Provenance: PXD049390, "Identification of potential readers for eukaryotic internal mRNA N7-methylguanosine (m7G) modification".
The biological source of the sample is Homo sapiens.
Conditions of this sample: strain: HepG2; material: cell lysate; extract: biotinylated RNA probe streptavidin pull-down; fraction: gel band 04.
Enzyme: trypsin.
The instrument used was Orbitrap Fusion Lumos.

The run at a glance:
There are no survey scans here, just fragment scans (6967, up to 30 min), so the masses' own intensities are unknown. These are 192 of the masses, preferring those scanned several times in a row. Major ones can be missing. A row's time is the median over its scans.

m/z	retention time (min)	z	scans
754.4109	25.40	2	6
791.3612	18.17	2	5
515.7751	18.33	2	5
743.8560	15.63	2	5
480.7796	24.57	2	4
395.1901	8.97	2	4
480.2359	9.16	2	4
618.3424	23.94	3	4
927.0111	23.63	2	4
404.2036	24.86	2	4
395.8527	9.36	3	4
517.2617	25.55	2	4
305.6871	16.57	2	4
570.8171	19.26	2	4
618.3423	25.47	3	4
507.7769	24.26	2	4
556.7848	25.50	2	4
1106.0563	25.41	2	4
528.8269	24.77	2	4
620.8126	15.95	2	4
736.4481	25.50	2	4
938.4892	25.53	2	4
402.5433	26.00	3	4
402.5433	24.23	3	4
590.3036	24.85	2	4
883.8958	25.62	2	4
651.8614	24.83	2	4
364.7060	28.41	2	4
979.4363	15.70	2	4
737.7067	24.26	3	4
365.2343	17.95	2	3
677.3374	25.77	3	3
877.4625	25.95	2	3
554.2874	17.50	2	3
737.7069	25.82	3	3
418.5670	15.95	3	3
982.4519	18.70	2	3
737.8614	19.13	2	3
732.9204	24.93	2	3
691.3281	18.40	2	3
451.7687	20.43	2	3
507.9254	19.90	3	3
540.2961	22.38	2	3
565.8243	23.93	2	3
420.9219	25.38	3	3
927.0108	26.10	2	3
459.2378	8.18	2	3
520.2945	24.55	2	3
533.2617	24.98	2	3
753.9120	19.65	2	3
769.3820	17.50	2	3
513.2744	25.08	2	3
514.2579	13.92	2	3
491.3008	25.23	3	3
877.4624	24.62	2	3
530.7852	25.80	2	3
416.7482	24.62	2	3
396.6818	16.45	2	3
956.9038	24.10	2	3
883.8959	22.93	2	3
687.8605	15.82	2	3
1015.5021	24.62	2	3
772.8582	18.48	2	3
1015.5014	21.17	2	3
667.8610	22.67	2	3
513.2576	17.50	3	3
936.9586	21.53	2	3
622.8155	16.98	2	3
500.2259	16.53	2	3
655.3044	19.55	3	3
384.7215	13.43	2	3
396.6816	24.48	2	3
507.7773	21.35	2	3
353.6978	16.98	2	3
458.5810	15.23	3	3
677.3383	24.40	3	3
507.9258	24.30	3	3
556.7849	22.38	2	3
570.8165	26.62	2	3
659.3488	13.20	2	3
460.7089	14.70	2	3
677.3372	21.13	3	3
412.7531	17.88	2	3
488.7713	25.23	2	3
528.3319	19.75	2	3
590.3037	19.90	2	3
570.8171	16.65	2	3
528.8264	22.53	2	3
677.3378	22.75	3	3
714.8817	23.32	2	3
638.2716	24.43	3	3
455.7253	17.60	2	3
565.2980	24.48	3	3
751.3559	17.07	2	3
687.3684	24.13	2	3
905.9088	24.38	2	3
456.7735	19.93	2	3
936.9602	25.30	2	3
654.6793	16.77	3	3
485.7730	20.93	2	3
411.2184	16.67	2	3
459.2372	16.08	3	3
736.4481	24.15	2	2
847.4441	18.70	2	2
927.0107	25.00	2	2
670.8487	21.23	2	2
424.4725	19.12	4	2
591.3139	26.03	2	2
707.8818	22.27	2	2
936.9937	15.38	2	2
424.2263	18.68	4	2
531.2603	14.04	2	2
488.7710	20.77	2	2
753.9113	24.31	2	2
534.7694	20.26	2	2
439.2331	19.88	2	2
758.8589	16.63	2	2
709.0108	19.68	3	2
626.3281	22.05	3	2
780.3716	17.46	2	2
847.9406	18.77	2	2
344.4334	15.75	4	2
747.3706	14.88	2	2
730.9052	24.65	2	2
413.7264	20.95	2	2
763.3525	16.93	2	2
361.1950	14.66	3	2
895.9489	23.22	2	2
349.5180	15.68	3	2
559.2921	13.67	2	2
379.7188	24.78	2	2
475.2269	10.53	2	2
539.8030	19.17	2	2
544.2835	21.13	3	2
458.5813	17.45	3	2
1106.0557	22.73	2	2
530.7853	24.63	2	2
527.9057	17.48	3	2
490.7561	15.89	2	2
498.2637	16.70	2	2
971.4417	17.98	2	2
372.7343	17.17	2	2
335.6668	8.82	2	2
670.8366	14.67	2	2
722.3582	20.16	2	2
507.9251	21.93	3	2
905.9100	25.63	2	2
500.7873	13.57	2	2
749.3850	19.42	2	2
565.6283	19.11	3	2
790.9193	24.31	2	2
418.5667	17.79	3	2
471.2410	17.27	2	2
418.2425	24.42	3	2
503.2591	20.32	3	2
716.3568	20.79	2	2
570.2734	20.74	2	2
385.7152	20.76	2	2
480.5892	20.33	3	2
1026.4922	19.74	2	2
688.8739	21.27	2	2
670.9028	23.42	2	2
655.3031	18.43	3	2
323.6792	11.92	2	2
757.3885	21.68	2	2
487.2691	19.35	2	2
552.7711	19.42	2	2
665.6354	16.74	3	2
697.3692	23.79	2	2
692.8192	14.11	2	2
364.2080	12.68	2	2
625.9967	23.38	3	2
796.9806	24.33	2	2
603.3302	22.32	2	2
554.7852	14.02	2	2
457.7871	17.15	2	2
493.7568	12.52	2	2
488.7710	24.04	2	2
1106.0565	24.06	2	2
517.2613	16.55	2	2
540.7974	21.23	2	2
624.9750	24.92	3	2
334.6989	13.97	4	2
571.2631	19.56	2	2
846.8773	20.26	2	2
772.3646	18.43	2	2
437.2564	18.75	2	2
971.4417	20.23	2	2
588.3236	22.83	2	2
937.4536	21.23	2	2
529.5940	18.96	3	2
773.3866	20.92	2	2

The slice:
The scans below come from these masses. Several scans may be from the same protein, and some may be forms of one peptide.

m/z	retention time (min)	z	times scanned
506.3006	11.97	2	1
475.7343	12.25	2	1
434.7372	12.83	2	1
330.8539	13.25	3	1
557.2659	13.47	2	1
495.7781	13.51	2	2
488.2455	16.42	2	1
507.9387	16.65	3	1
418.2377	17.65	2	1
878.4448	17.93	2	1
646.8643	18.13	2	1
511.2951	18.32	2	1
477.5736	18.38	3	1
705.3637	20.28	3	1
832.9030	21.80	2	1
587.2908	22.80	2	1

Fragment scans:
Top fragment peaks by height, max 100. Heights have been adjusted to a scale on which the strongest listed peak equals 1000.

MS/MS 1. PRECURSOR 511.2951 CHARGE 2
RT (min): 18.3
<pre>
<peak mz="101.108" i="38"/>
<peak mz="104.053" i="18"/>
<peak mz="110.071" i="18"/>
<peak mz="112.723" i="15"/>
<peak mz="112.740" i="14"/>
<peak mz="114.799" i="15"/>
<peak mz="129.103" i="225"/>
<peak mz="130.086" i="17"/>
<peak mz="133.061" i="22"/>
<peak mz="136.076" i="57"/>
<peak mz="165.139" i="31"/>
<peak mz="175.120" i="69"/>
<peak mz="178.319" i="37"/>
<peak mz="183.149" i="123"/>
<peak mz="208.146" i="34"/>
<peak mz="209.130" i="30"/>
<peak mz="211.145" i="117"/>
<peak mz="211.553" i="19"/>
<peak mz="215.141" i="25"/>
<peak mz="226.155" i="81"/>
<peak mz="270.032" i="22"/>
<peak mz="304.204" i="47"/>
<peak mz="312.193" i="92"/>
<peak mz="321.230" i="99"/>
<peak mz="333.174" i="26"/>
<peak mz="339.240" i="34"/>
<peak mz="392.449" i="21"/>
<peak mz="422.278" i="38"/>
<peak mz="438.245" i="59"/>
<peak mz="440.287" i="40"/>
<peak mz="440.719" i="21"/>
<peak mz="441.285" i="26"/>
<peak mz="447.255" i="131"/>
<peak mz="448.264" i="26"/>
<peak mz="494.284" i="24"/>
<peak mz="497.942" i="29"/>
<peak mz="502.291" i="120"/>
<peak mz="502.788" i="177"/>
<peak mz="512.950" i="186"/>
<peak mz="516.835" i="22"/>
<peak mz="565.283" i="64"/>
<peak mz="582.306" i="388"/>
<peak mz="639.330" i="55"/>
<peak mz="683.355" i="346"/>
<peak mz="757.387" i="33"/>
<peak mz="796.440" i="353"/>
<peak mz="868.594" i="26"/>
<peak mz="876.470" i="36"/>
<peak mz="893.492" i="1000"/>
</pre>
Suggested sequence: KPLTPYFR (prob. 99%)
Source protein: Nucleolar transcription factor 1 (UBTF, P17480)
Fragment annotation:
101.108 a1
136.076 Y immonium
175.120 y1
183.149 int(PL-CO)
208.146 b2-H2O
209.130 b2-NH3
211.145 int(PL)
215.141 int(LT)
226.155 b2
312.193 int(PLT)
321.230 b3-H2O
333.174 y5-H2O(2+)
339.240 b3
422.278 b4-H2O
438.245 y7-H2O(2+)
440.287 b4
447.255 y7(2+)
502.291 p-H2O(2+)
502.788 p-NH3(2+)
565.283 y4-NH3
582.306 y4
683.355 y5
796.440 y6
876.470 y7-NH3
893.492 y7

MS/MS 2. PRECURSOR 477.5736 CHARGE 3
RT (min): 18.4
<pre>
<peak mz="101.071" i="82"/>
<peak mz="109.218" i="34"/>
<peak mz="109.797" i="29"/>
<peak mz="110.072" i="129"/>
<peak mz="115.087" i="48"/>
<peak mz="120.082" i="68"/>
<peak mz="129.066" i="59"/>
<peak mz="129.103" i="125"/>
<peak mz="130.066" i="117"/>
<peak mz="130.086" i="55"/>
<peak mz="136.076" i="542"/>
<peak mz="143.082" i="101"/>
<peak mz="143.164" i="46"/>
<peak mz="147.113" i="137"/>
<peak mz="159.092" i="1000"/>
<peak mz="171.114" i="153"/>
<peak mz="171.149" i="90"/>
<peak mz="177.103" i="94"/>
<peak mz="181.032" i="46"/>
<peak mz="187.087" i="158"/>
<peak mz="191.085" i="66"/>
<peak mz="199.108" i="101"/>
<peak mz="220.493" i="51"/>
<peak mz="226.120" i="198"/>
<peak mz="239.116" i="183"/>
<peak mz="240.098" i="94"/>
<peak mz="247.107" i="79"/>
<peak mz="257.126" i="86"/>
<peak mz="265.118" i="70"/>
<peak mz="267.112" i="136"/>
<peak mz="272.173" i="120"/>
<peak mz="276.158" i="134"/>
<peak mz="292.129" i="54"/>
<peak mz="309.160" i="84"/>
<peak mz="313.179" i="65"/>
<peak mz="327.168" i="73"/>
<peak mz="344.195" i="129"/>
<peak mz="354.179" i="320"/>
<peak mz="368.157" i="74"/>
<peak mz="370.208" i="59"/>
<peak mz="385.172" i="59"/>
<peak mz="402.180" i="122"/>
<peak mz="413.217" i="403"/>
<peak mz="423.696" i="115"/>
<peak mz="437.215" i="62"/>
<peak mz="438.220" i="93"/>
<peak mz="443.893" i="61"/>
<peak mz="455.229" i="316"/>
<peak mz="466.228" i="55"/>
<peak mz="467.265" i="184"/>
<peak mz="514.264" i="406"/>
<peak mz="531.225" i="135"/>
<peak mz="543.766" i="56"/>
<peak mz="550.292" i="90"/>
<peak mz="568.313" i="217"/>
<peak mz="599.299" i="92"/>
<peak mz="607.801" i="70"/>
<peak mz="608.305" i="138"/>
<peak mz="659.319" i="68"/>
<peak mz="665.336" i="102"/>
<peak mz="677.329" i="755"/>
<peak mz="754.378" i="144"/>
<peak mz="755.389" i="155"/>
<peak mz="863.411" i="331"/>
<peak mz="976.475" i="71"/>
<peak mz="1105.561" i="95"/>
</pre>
Suggested sequence: TPQQLWYTHEK (prob. 99%)
Source protein: Nucleolar transcription factor 1 (UBTF, P17480)
Fragment annotation:
101.071 Q immonium
110.072 H immonium
129.103 y1-H2O
130.086 y1-NH3
136.076 Y immonium
147.113 y1
159.092 W immonium
171.114 a2
199.108 b2
226.120 int(PQ)
239.116 int(TH)
247.107 int(YT-H2O)
257.126 int(QQ)
265.118 int(YT)
267.112 int(HE)
276.158 y2
309.160 b3-H2O
327.168 b3
354.179 int(PQQ)
368.157 int(THE)
370.208 int(QQL)
402.180 int(YTH)
413.217 y3
423.696 y6-NH3(2+)
437.215 b4-H2O
443.893 y10(3+)
455.229 b4
467.265 int(PQQL)
514.264 y4
531.225 int(YTHE)
568.313 b5
607.801 y9-H2O(2+)
608.305 y9-NH3(2+)
659.319 y5-H2O
665.336 y10(2+)
677.329 y5
863.411 y6

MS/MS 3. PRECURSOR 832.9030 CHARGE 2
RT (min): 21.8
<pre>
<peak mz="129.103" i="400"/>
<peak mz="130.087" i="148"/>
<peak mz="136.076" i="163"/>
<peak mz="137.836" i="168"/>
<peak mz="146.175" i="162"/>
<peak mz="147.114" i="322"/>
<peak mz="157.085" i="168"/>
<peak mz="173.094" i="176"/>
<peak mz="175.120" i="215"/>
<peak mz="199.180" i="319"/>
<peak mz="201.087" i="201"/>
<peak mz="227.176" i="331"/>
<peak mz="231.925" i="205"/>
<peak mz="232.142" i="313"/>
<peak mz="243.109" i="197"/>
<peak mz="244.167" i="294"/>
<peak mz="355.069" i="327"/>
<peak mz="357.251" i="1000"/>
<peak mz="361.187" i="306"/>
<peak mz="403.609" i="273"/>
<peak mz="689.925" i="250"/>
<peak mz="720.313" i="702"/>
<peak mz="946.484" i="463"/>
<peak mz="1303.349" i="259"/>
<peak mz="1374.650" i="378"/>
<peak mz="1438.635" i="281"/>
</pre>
Suggested sequence: ILTDEM(+15.99)LLQAC(+57.02)EGR (prob. 90%)
Source protein: G patch domain-containing protein 4 (GPATCH4, Q5T3I0)
Fragment annotation:
175.120 y1
199.180 a2
227.176 b2
232.142 y2
361.187 y3
720.313 y6
946.484 y8
1438.635 y12

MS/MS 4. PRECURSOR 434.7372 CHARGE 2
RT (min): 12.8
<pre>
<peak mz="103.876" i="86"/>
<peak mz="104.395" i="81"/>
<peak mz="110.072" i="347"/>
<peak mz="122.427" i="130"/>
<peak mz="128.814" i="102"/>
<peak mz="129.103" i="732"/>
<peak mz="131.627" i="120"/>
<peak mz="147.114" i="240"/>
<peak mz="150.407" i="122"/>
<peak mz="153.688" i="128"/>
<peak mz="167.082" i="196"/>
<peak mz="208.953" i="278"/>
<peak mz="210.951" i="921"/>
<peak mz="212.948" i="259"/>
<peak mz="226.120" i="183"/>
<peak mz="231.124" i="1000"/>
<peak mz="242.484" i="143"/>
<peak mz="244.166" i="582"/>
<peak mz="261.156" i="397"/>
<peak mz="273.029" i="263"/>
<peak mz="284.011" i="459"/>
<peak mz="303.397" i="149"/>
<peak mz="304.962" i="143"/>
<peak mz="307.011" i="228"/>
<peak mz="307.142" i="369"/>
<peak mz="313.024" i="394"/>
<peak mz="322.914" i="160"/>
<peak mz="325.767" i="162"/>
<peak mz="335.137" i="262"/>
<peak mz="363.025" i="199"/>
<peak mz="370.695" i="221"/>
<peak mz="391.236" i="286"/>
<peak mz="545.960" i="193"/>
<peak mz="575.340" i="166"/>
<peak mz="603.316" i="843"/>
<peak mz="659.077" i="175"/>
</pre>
Suggested sequence: KHPDFPK (prob. 98%)
Source protein: Nucleolar transcription factor 1 (UBTF, P17480)
Fragment annotation:
110.072 H immonium
129.103 y1-H2O
147.114 y1
244.166 y2
370.695 y6(2+)
391.236 y3
603.316 y5

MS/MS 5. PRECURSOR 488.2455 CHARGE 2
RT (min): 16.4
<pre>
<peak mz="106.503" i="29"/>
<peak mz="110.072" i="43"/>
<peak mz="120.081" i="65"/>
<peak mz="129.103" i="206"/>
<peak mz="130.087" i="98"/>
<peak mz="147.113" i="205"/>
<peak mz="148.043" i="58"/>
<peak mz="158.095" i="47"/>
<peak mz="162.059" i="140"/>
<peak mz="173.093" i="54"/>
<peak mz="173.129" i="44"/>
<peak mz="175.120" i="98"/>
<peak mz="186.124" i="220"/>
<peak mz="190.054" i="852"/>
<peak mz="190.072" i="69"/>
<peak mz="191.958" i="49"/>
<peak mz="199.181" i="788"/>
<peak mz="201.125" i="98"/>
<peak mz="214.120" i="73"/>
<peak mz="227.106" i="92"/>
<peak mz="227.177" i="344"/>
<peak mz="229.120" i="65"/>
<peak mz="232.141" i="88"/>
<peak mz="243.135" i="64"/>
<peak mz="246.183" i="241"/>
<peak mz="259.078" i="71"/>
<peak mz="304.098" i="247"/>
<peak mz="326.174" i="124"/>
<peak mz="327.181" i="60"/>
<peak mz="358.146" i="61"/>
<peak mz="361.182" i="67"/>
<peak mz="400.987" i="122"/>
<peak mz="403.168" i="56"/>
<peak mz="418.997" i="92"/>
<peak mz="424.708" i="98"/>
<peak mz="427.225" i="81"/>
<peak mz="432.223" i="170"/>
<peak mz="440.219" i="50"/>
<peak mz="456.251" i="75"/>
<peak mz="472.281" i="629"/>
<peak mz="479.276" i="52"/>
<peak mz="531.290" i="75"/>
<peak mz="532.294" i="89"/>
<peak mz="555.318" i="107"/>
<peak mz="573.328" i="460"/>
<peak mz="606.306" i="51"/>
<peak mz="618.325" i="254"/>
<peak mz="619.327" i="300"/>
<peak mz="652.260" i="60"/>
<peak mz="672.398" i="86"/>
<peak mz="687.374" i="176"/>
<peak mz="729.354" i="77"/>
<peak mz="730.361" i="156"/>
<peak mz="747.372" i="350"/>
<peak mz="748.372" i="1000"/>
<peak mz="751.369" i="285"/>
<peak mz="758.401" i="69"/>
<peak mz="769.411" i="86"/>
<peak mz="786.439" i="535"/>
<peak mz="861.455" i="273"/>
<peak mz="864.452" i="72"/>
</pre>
Suggested sequence: (+42.01)-M(+15.99)NVTPEVK (prob. 99%)
Source protein: G patch domain-containing protein 4 (GPATCH4, Q5T3I0)
Fragment annotation:
129.103 y1-H2O
130.087 y1-NH3
147.113 y1
162.059 a1
190.054 b1
246.183 y2
304.098 b2
326.174 int(PEV)
403.168 b3
440.219 b4-CH4SO
456.251 p-CH4SO(2+)
472.281 y4
555.318 y5-H2O
573.328 y5
672.398 y6
769.411 y7-NH3
786.439 y7
Another precursor seems to contribute: ILESVAEGR (2+, m/z 487.27): y1 175.120, b2 227.177, y2 232.141, y3 361.182, y4 432.223, y5 531.290, y6 618.325, y7 747.372

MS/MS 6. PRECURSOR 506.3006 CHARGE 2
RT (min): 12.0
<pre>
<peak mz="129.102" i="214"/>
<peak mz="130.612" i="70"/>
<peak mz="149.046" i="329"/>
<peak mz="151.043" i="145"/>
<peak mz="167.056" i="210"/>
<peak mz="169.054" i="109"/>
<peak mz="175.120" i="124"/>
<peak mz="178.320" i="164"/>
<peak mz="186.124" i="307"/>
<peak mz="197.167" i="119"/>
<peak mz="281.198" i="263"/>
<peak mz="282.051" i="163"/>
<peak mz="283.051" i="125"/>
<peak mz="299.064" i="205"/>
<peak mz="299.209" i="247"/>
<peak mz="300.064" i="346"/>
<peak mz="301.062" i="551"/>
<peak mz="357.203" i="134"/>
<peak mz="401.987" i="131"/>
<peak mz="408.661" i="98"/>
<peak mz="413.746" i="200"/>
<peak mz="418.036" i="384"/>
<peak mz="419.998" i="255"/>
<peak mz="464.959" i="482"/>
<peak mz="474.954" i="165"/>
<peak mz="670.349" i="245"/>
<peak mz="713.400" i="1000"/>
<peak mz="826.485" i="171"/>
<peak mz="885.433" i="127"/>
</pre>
Suggested sequence: GKLPESPKR (prob. 90%)
Source protein: Nucleolar transcription factor 1 (UBTF, P17480)
Fragment annotation:
175.120 y1
186.124 b2
281.198 b3-H2O
299.209 b3
357.203 y6(2+)
413.746 y7(2+)
713.400 y6
826.485 y7

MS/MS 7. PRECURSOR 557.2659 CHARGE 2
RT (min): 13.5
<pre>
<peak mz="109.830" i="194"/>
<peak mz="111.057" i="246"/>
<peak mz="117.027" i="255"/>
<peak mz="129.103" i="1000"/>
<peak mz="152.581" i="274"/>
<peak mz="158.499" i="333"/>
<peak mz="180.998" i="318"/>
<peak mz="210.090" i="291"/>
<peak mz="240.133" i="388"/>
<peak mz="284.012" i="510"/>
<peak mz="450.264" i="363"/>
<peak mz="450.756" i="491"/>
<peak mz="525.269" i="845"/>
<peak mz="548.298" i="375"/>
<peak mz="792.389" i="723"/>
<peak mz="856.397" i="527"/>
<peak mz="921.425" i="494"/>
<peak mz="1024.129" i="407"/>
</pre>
Suggested sequence: KEYEEIM(+15.99)R (prob. 90%)
Source protein: Nucleolar transcription factor 1 (UBTF, P17480)
Fragment annotation:
240.133 b2-H2O
525.269 p-CH4SO(2+)
792.389 b6
856.397 y6
921.425 y7-CH4SO

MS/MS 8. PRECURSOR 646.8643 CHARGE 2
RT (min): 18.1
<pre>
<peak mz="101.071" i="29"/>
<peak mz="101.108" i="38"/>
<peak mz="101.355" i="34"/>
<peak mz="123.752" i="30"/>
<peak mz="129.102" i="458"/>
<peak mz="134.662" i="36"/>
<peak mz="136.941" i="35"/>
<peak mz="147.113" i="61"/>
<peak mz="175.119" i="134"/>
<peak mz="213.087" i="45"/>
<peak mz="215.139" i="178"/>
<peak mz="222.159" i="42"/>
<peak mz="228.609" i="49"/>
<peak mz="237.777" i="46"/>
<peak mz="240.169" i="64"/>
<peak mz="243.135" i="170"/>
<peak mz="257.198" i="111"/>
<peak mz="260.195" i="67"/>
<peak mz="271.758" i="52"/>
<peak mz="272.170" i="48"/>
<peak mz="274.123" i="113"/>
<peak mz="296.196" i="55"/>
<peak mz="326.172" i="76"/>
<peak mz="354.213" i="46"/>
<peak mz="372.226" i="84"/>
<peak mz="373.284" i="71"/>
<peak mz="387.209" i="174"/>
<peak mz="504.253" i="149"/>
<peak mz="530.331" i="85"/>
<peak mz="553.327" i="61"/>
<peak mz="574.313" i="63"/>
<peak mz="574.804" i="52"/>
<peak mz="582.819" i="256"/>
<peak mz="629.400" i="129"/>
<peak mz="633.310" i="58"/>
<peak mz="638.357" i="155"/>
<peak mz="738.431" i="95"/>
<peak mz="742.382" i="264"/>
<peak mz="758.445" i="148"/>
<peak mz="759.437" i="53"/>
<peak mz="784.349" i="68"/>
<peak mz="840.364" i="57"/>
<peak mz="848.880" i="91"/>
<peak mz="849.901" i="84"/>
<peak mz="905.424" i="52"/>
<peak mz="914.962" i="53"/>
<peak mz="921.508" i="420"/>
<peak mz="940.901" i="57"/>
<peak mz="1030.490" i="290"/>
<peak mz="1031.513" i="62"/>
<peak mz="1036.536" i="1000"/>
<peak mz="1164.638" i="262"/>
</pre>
Suggested sequence: KKDYEVELLR (prob. 99%)
Source protein: Nucleolar transcription factor 1 (UBTF, P17480)
Fragment annotation:
101.108 a1
175.119 y1
215.139 int(EL-CO)
240.169 b2-NH3
243.135 int(EL)
257.198 b2
354.213 b3-H2O
372.226 b3
530.331 y4
582.819 y9(2+)
629.400 y5
638.357 p-NH3(2+)
758.445 y6
921.508 y7
1036.536 y8
1164.638 y9

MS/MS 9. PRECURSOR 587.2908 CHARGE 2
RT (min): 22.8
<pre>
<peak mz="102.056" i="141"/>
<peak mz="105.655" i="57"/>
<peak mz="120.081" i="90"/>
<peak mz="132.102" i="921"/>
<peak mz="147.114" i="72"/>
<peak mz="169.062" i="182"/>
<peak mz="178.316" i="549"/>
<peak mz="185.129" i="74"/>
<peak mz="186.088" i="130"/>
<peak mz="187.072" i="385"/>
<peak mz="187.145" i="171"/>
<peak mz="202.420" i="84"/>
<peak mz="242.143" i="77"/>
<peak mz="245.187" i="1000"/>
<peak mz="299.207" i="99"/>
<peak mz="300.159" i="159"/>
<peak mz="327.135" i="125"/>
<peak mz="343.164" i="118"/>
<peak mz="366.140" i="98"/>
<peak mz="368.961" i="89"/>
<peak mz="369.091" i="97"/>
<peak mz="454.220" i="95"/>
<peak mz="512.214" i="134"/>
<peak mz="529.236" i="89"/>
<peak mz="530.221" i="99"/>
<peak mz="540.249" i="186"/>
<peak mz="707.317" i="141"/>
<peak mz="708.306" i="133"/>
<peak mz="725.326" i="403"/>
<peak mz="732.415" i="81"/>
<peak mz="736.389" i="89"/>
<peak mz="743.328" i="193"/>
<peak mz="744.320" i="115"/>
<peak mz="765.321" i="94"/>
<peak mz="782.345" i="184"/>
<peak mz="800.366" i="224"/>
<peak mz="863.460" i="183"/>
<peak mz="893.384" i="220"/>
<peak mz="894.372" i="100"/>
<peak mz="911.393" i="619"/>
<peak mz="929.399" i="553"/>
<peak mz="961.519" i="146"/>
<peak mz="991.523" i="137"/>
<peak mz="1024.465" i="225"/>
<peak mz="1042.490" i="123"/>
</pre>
Suggested sequence: GQGGTEGGVGELI (prob. 99%)
Source protein: Telomerase Cajal body protein 1 (WRAP53, Q9BUR4)
Fragment annotation:
102.056 E immonium
132.102 y1
169.062 b2-NH3
186.088 b2
187.072 int(EG)
245.187 y2
300.159 int(GEL)
343.164 int(EGGV)
512.214 b6-H2O
530.221 b6
725.326 b9-H2O
743.328 b9
782.345 b10-H2O
800.366 b10
911.393 b11-H2O
929.399 b11
1024.465 b12-H2O
1042.490 b12

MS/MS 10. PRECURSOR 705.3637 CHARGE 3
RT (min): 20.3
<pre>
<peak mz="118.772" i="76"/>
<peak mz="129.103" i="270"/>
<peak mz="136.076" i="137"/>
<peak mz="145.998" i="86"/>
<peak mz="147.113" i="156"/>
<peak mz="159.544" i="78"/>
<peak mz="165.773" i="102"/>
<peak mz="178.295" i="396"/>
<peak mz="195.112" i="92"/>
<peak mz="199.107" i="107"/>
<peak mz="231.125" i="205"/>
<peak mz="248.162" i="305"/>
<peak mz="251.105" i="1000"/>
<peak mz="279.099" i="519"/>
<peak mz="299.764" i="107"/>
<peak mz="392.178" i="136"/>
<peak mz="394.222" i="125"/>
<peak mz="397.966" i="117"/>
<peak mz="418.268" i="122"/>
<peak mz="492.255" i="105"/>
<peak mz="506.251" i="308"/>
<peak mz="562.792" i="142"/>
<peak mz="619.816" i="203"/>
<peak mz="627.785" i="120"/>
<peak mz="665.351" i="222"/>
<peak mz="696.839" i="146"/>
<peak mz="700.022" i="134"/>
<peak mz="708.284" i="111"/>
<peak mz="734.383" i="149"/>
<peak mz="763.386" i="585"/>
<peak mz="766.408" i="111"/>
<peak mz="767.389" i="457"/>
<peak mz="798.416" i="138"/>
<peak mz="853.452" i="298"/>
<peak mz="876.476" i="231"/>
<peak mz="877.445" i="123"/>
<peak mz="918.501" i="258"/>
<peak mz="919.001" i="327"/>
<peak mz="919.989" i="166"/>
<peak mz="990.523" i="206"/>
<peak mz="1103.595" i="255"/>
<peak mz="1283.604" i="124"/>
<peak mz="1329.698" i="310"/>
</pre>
Suggested sequence: DYIQKHPELNISEEGITK (prob. 99%)
Source protein: Nucleolar transcription factor 1 (UBTF, P17480)
Fragment annotation:
129.103 y1-H2O
136.076 Y immonium
147.113 y1
248.162 y2
251.105 a2
279.099 b2
392.178 b3
394.222 int(QKH)
418.268 y4
492.255 int(KHPE)
506.251 b8(2+)
562.792 b9(2+)
619.816 b10(2+)
665.351 y12(2+)
763.386 y7
767.389 b6-H2O
853.452 y15-NH3(2+)
876.476 y8
918.501 y16(2+)
919.001 y16(2+)+i
990.523 y9
1103.595 y10
1329.698 y12

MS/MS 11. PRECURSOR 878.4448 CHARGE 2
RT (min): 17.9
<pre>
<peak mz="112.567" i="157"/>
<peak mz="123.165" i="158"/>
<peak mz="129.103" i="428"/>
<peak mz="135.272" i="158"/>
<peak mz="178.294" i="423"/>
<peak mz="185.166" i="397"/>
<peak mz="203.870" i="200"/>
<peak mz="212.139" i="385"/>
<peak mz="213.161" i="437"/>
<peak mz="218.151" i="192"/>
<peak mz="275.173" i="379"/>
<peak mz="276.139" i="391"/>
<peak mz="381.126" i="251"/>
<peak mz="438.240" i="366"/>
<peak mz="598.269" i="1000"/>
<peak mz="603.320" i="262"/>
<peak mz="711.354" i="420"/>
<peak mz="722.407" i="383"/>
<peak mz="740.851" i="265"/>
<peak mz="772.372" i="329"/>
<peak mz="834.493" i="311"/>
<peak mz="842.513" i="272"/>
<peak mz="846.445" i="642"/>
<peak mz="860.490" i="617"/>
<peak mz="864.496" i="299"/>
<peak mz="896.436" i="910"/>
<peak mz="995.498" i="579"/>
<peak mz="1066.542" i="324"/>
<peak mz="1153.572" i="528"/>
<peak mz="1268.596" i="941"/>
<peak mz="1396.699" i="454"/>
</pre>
Suggested sequence: LVM(+15.99)KDSAVNAIC(+57.02)YGAK (prob. 99%)
Source protein: H/ACA ribonucleoprotein complex subunit DKC1 (DKC1, O60832)
Fragment annotation:
129.103 y1-H2O
185.166 a2
213.161 b2
218.151 y2
275.173 y3
276.139 int(M(+15.99)K)
381.126 int(C(+57.02)YG)
438.240 y4
598.269 y5
603.320 b5
711.354 y6
772.372 y14(2+)
846.445 p-CH4SO(2+)
896.436 y8
995.498 y9
1066.542 y10
1153.572 y11
1268.596 y12
1396.699 y13

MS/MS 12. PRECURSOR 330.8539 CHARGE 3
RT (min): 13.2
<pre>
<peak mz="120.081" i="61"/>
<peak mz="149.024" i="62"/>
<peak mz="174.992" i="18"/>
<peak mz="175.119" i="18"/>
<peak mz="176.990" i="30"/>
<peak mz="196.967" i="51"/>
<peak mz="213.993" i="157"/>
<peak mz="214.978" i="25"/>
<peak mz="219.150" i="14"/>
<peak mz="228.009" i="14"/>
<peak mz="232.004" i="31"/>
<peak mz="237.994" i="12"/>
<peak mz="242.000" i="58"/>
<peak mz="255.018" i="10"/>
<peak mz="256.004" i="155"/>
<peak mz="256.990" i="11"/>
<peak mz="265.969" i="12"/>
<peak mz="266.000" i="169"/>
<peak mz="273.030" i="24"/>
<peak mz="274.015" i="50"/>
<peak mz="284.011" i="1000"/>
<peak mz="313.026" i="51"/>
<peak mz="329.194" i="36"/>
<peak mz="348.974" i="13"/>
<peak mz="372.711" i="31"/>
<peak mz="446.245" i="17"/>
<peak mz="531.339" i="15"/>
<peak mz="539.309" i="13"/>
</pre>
Suggested sequence: VFSTARPGR (prob. 90%)
Source protein: Telomerase Cajal body protein 1 (WRAP53, Q9BUR4)
Fragment annotation:
120.081 F immonium
175.119 y1
219.150 a2
329.194 y3
372.711 y7(2+)
446.245 y8(2+)
539.309 y5-NH3

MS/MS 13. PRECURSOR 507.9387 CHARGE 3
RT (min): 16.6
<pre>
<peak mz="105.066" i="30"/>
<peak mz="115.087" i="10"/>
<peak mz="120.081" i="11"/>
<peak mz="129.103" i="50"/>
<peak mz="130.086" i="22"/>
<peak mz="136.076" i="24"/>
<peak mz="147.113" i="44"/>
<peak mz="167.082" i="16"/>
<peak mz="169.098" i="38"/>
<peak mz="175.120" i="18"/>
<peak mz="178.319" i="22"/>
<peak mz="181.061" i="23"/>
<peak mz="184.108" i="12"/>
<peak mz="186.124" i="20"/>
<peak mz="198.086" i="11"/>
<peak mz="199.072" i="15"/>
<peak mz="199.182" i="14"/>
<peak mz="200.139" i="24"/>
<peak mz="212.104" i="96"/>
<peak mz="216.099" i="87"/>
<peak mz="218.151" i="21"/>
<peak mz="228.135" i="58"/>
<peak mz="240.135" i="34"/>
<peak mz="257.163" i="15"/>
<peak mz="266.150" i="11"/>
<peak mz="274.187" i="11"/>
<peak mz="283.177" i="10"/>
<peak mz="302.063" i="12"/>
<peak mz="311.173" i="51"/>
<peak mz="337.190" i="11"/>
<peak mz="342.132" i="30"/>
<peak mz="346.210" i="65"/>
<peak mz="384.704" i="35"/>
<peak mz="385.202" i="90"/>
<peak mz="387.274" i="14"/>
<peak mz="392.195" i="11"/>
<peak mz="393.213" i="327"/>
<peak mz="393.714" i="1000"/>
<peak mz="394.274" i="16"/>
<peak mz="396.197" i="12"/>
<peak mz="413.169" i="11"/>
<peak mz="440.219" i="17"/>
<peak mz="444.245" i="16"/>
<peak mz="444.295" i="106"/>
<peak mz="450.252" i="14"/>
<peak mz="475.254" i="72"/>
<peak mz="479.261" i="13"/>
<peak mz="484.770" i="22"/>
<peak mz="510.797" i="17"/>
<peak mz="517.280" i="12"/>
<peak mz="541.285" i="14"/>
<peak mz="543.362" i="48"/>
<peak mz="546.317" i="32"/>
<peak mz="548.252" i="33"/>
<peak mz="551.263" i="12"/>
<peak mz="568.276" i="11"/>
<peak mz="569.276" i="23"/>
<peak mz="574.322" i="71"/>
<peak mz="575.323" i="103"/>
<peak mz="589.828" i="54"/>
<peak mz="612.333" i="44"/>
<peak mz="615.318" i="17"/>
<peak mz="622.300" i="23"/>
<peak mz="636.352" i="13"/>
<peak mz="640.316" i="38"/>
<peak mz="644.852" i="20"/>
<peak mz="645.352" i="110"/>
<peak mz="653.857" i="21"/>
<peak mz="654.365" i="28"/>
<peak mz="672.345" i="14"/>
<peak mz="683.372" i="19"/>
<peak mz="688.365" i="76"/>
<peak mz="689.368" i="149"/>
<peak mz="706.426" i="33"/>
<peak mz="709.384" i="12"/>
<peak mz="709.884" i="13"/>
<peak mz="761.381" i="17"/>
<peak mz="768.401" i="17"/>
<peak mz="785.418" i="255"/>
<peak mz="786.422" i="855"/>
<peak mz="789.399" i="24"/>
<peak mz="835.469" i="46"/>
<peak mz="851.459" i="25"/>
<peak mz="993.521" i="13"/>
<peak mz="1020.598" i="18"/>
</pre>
Suggested sequence: SQQSAGKEYVGIVR (prob. 90%)
Source protein: H/ACA ribonucleoprotein complex subunit DKC1 (DKC1, O60832)
Fragment annotation:
136.076 Y immonium
175.120 y1
198.086 b2-H2O
199.072 b2-NH3
216.099 b2
257.163 y2-NH3
274.187 y2
387.274 y3
444.295 y4
510.797 y9(2+)
543.362 y5
546.317 y10(2+)
568.276 b11(2+)
589.828 y11(2+)
644.852 y12-H2O(2+)
645.352 y12-NH3(2+)
653.857 y12(2+)
654.365 y12(2+)+i
706.426 y6
709.384 y13-NH3(2+)
709.884 y13-NH3(2+)+i
835.469 y7
1020.598 y9
Another precursor seems to contribute: GGIPNVEGAAK (2+, m/z 506.77): y1 147.113, y2 218.151, b3 228.135, y4 346.210, y5 475.254, y6 574.322, y7 688.365, y8 785.418

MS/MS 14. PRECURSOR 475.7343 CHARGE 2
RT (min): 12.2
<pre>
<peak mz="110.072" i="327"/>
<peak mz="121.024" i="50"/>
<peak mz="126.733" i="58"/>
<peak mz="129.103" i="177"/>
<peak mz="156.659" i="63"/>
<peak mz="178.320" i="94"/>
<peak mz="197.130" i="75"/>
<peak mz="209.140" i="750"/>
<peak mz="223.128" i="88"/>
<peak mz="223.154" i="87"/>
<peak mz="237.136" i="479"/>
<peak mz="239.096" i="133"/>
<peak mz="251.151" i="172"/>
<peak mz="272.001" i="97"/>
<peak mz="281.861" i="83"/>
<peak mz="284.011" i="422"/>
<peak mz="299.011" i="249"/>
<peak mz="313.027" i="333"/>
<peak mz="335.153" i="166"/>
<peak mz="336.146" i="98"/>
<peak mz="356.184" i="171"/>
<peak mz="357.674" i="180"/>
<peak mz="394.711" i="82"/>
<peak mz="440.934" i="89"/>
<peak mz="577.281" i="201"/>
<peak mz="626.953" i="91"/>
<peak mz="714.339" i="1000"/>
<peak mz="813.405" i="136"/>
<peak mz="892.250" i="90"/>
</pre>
Suggested sequence: HVHLEC(+57.02)R (prob. 98%)
Source protein: Telomerase Cajal body protein 1 (WRAP53, Q9BUR4)
Fragment annotation:
110.072 H immonium
209.140 a2
237.136 b2
251.151 int(HL)
335.153 y2
356.184 b3-H2O
357.674 y5(2+)
577.281 y4
714.339 y5
813.405 y6

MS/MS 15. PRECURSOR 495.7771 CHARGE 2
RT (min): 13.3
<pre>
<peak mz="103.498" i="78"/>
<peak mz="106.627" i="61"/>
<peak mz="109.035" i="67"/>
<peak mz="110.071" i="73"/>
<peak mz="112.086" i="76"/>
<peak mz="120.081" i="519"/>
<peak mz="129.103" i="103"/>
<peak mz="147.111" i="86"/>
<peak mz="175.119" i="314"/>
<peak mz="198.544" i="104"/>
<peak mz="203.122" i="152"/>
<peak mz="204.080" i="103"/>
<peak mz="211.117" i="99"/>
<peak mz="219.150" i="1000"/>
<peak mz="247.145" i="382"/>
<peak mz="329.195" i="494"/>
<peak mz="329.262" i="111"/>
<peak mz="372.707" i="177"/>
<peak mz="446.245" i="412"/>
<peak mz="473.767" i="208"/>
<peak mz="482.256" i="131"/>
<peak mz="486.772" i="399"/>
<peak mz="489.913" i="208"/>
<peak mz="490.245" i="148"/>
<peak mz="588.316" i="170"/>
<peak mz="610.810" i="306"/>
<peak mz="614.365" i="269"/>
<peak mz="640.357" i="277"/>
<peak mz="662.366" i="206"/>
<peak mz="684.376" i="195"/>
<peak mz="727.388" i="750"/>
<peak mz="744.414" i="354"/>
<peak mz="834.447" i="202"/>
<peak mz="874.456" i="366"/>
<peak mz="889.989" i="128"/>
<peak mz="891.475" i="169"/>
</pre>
Same neutral mass as scan 12, at another charge and at about the same time. Recurring here: that scan's y1, y3, y7(2+) and y8(2+).
Suggested sequence: VFSTARPGR (prob. 95%)
Source protein: Telomerase Cajal body protein 1 (WRAP53, Q9BUR4)
Fragment annotation:
112.086 R-NH3 immonium
120.081 F immonium
175.119 y1
219.150 a2
247.145 b2
329.195 y3
372.707 y7(2+)
446.245 y8(2+)
486.772 p-H2O(2+)
640.357 y6-NH3
662.366 b6
727.388 y7-NH3
744.414 y7
874.456 y8-NH3
891.475 y8

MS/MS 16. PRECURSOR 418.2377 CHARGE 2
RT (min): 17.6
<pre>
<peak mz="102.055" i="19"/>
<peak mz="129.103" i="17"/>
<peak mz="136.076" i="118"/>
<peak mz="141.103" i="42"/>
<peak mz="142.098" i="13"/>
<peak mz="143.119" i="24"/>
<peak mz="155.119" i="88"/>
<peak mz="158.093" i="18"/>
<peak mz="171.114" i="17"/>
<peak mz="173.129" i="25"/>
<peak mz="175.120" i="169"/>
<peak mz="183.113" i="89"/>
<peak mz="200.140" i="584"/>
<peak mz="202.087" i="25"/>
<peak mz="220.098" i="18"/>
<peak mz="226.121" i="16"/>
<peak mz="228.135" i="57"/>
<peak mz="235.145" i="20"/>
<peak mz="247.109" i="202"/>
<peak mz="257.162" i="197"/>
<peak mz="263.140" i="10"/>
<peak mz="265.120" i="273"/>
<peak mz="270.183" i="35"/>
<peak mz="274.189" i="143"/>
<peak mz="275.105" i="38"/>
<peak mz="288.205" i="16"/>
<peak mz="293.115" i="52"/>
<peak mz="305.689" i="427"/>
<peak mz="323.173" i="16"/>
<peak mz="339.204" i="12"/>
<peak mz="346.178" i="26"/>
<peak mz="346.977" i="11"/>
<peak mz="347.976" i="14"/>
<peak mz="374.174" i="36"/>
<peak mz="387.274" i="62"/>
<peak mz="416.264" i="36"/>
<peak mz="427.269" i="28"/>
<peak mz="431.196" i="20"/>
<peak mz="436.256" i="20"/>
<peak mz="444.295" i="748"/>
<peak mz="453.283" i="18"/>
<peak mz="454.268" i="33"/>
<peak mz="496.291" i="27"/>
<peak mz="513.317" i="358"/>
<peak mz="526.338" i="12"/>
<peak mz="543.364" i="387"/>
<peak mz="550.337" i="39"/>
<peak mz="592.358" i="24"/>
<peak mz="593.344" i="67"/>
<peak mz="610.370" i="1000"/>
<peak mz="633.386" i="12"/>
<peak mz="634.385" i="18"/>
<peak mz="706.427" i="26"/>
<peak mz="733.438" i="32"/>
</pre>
Relative to scan 13, the neutral mass is about 686.33 Da lighter. Shared peaks include that scan's y1, y2, y3, y4, y5 and y6.
Suggested sequence: EYVGIVR (prob. 99%)
Source protein: H/ACA ribonucleoprotein complex subunit DKC1 (DKC1, O60832)
Fragment annotation:
102.055 a1
136.076 Y immonium
143.119 int(GI-CO)
158.093 y1-NH3
171.114 int(GI)
175.120 y1
235.145 int(YV-CO)
257.162 y2-NH3
263.140 int(YV)
265.120 a2
270.183 int(VGI)
274.189 y2
275.105 b2-H2O
293.115 b2
374.174 b3-H2O
387.274 y3
427.269 y4-NH3
431.196 b4-H2O
444.295 y4
526.338 y5-NH3
543.364 y5
706.427 y6

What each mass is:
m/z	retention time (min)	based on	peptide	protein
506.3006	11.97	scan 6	GKLPESPKR	UBTF
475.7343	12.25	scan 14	HVHLEC(+57.02)R	WRAP53
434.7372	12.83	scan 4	KHPDFPK	UBTF
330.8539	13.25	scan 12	VFSTARPGR	WRAP53
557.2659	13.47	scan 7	KEYEEIM(+15.99)R	UBTF
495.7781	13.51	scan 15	VFSTARPGR	WRAP53
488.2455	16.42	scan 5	(+42.01)-M(+15.99)NVTPEVK	GPATCH4
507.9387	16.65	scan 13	SQQSAGKEYVGIVR	DKC1
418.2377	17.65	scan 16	EYVGIVR	DKC1
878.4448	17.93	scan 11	LVM(+15.99)KDSAVNAIC(+57.02)YGAK	DKC1
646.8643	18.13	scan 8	KKDYEVELLR	UBTF
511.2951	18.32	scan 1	KPLTPYFR	UBTF
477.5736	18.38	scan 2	TPQQLWYTHEK	UBTF
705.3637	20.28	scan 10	DYIQKHPELNISEEGITK	UBTF
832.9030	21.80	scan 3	ILTDEM(+15.99)LLQAC(+57.02)EGR	GPATCH4
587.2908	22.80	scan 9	GQGGTEGGVGELI	WRAP53

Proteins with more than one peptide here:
- Scans 1, 2, 4, 6, 7, 8 and 10: 7 peptides of Nucleolar transcription factor 1 (UBTF, P17480). These scans cover residues 107-121, 201-211, 254-279, 351-360 and 479-487 of its 764 residues.
- Scans 3 and 5: 2 peptides of G patch domain-containing protein 4 (GPATCH4, Q5T3I0). These scans cover residues 1-8 and 142-155 of its 446 residues.
- Scans 9, 12, 14 and 15: 3 peptides of Telomerase Cajal body protein 1 (WRAP53, Q9BUR4). These scans cover residues 302-310, 507-513 and 536-548 of its 548 residues.
- Scans 11, 13 and 16: 3 peptides of H/ACA ribonucleoprotein complex subunit DKC1 (DKC1, O60832). These scans cover residues 145-158 and 299-314 of its 514 residues.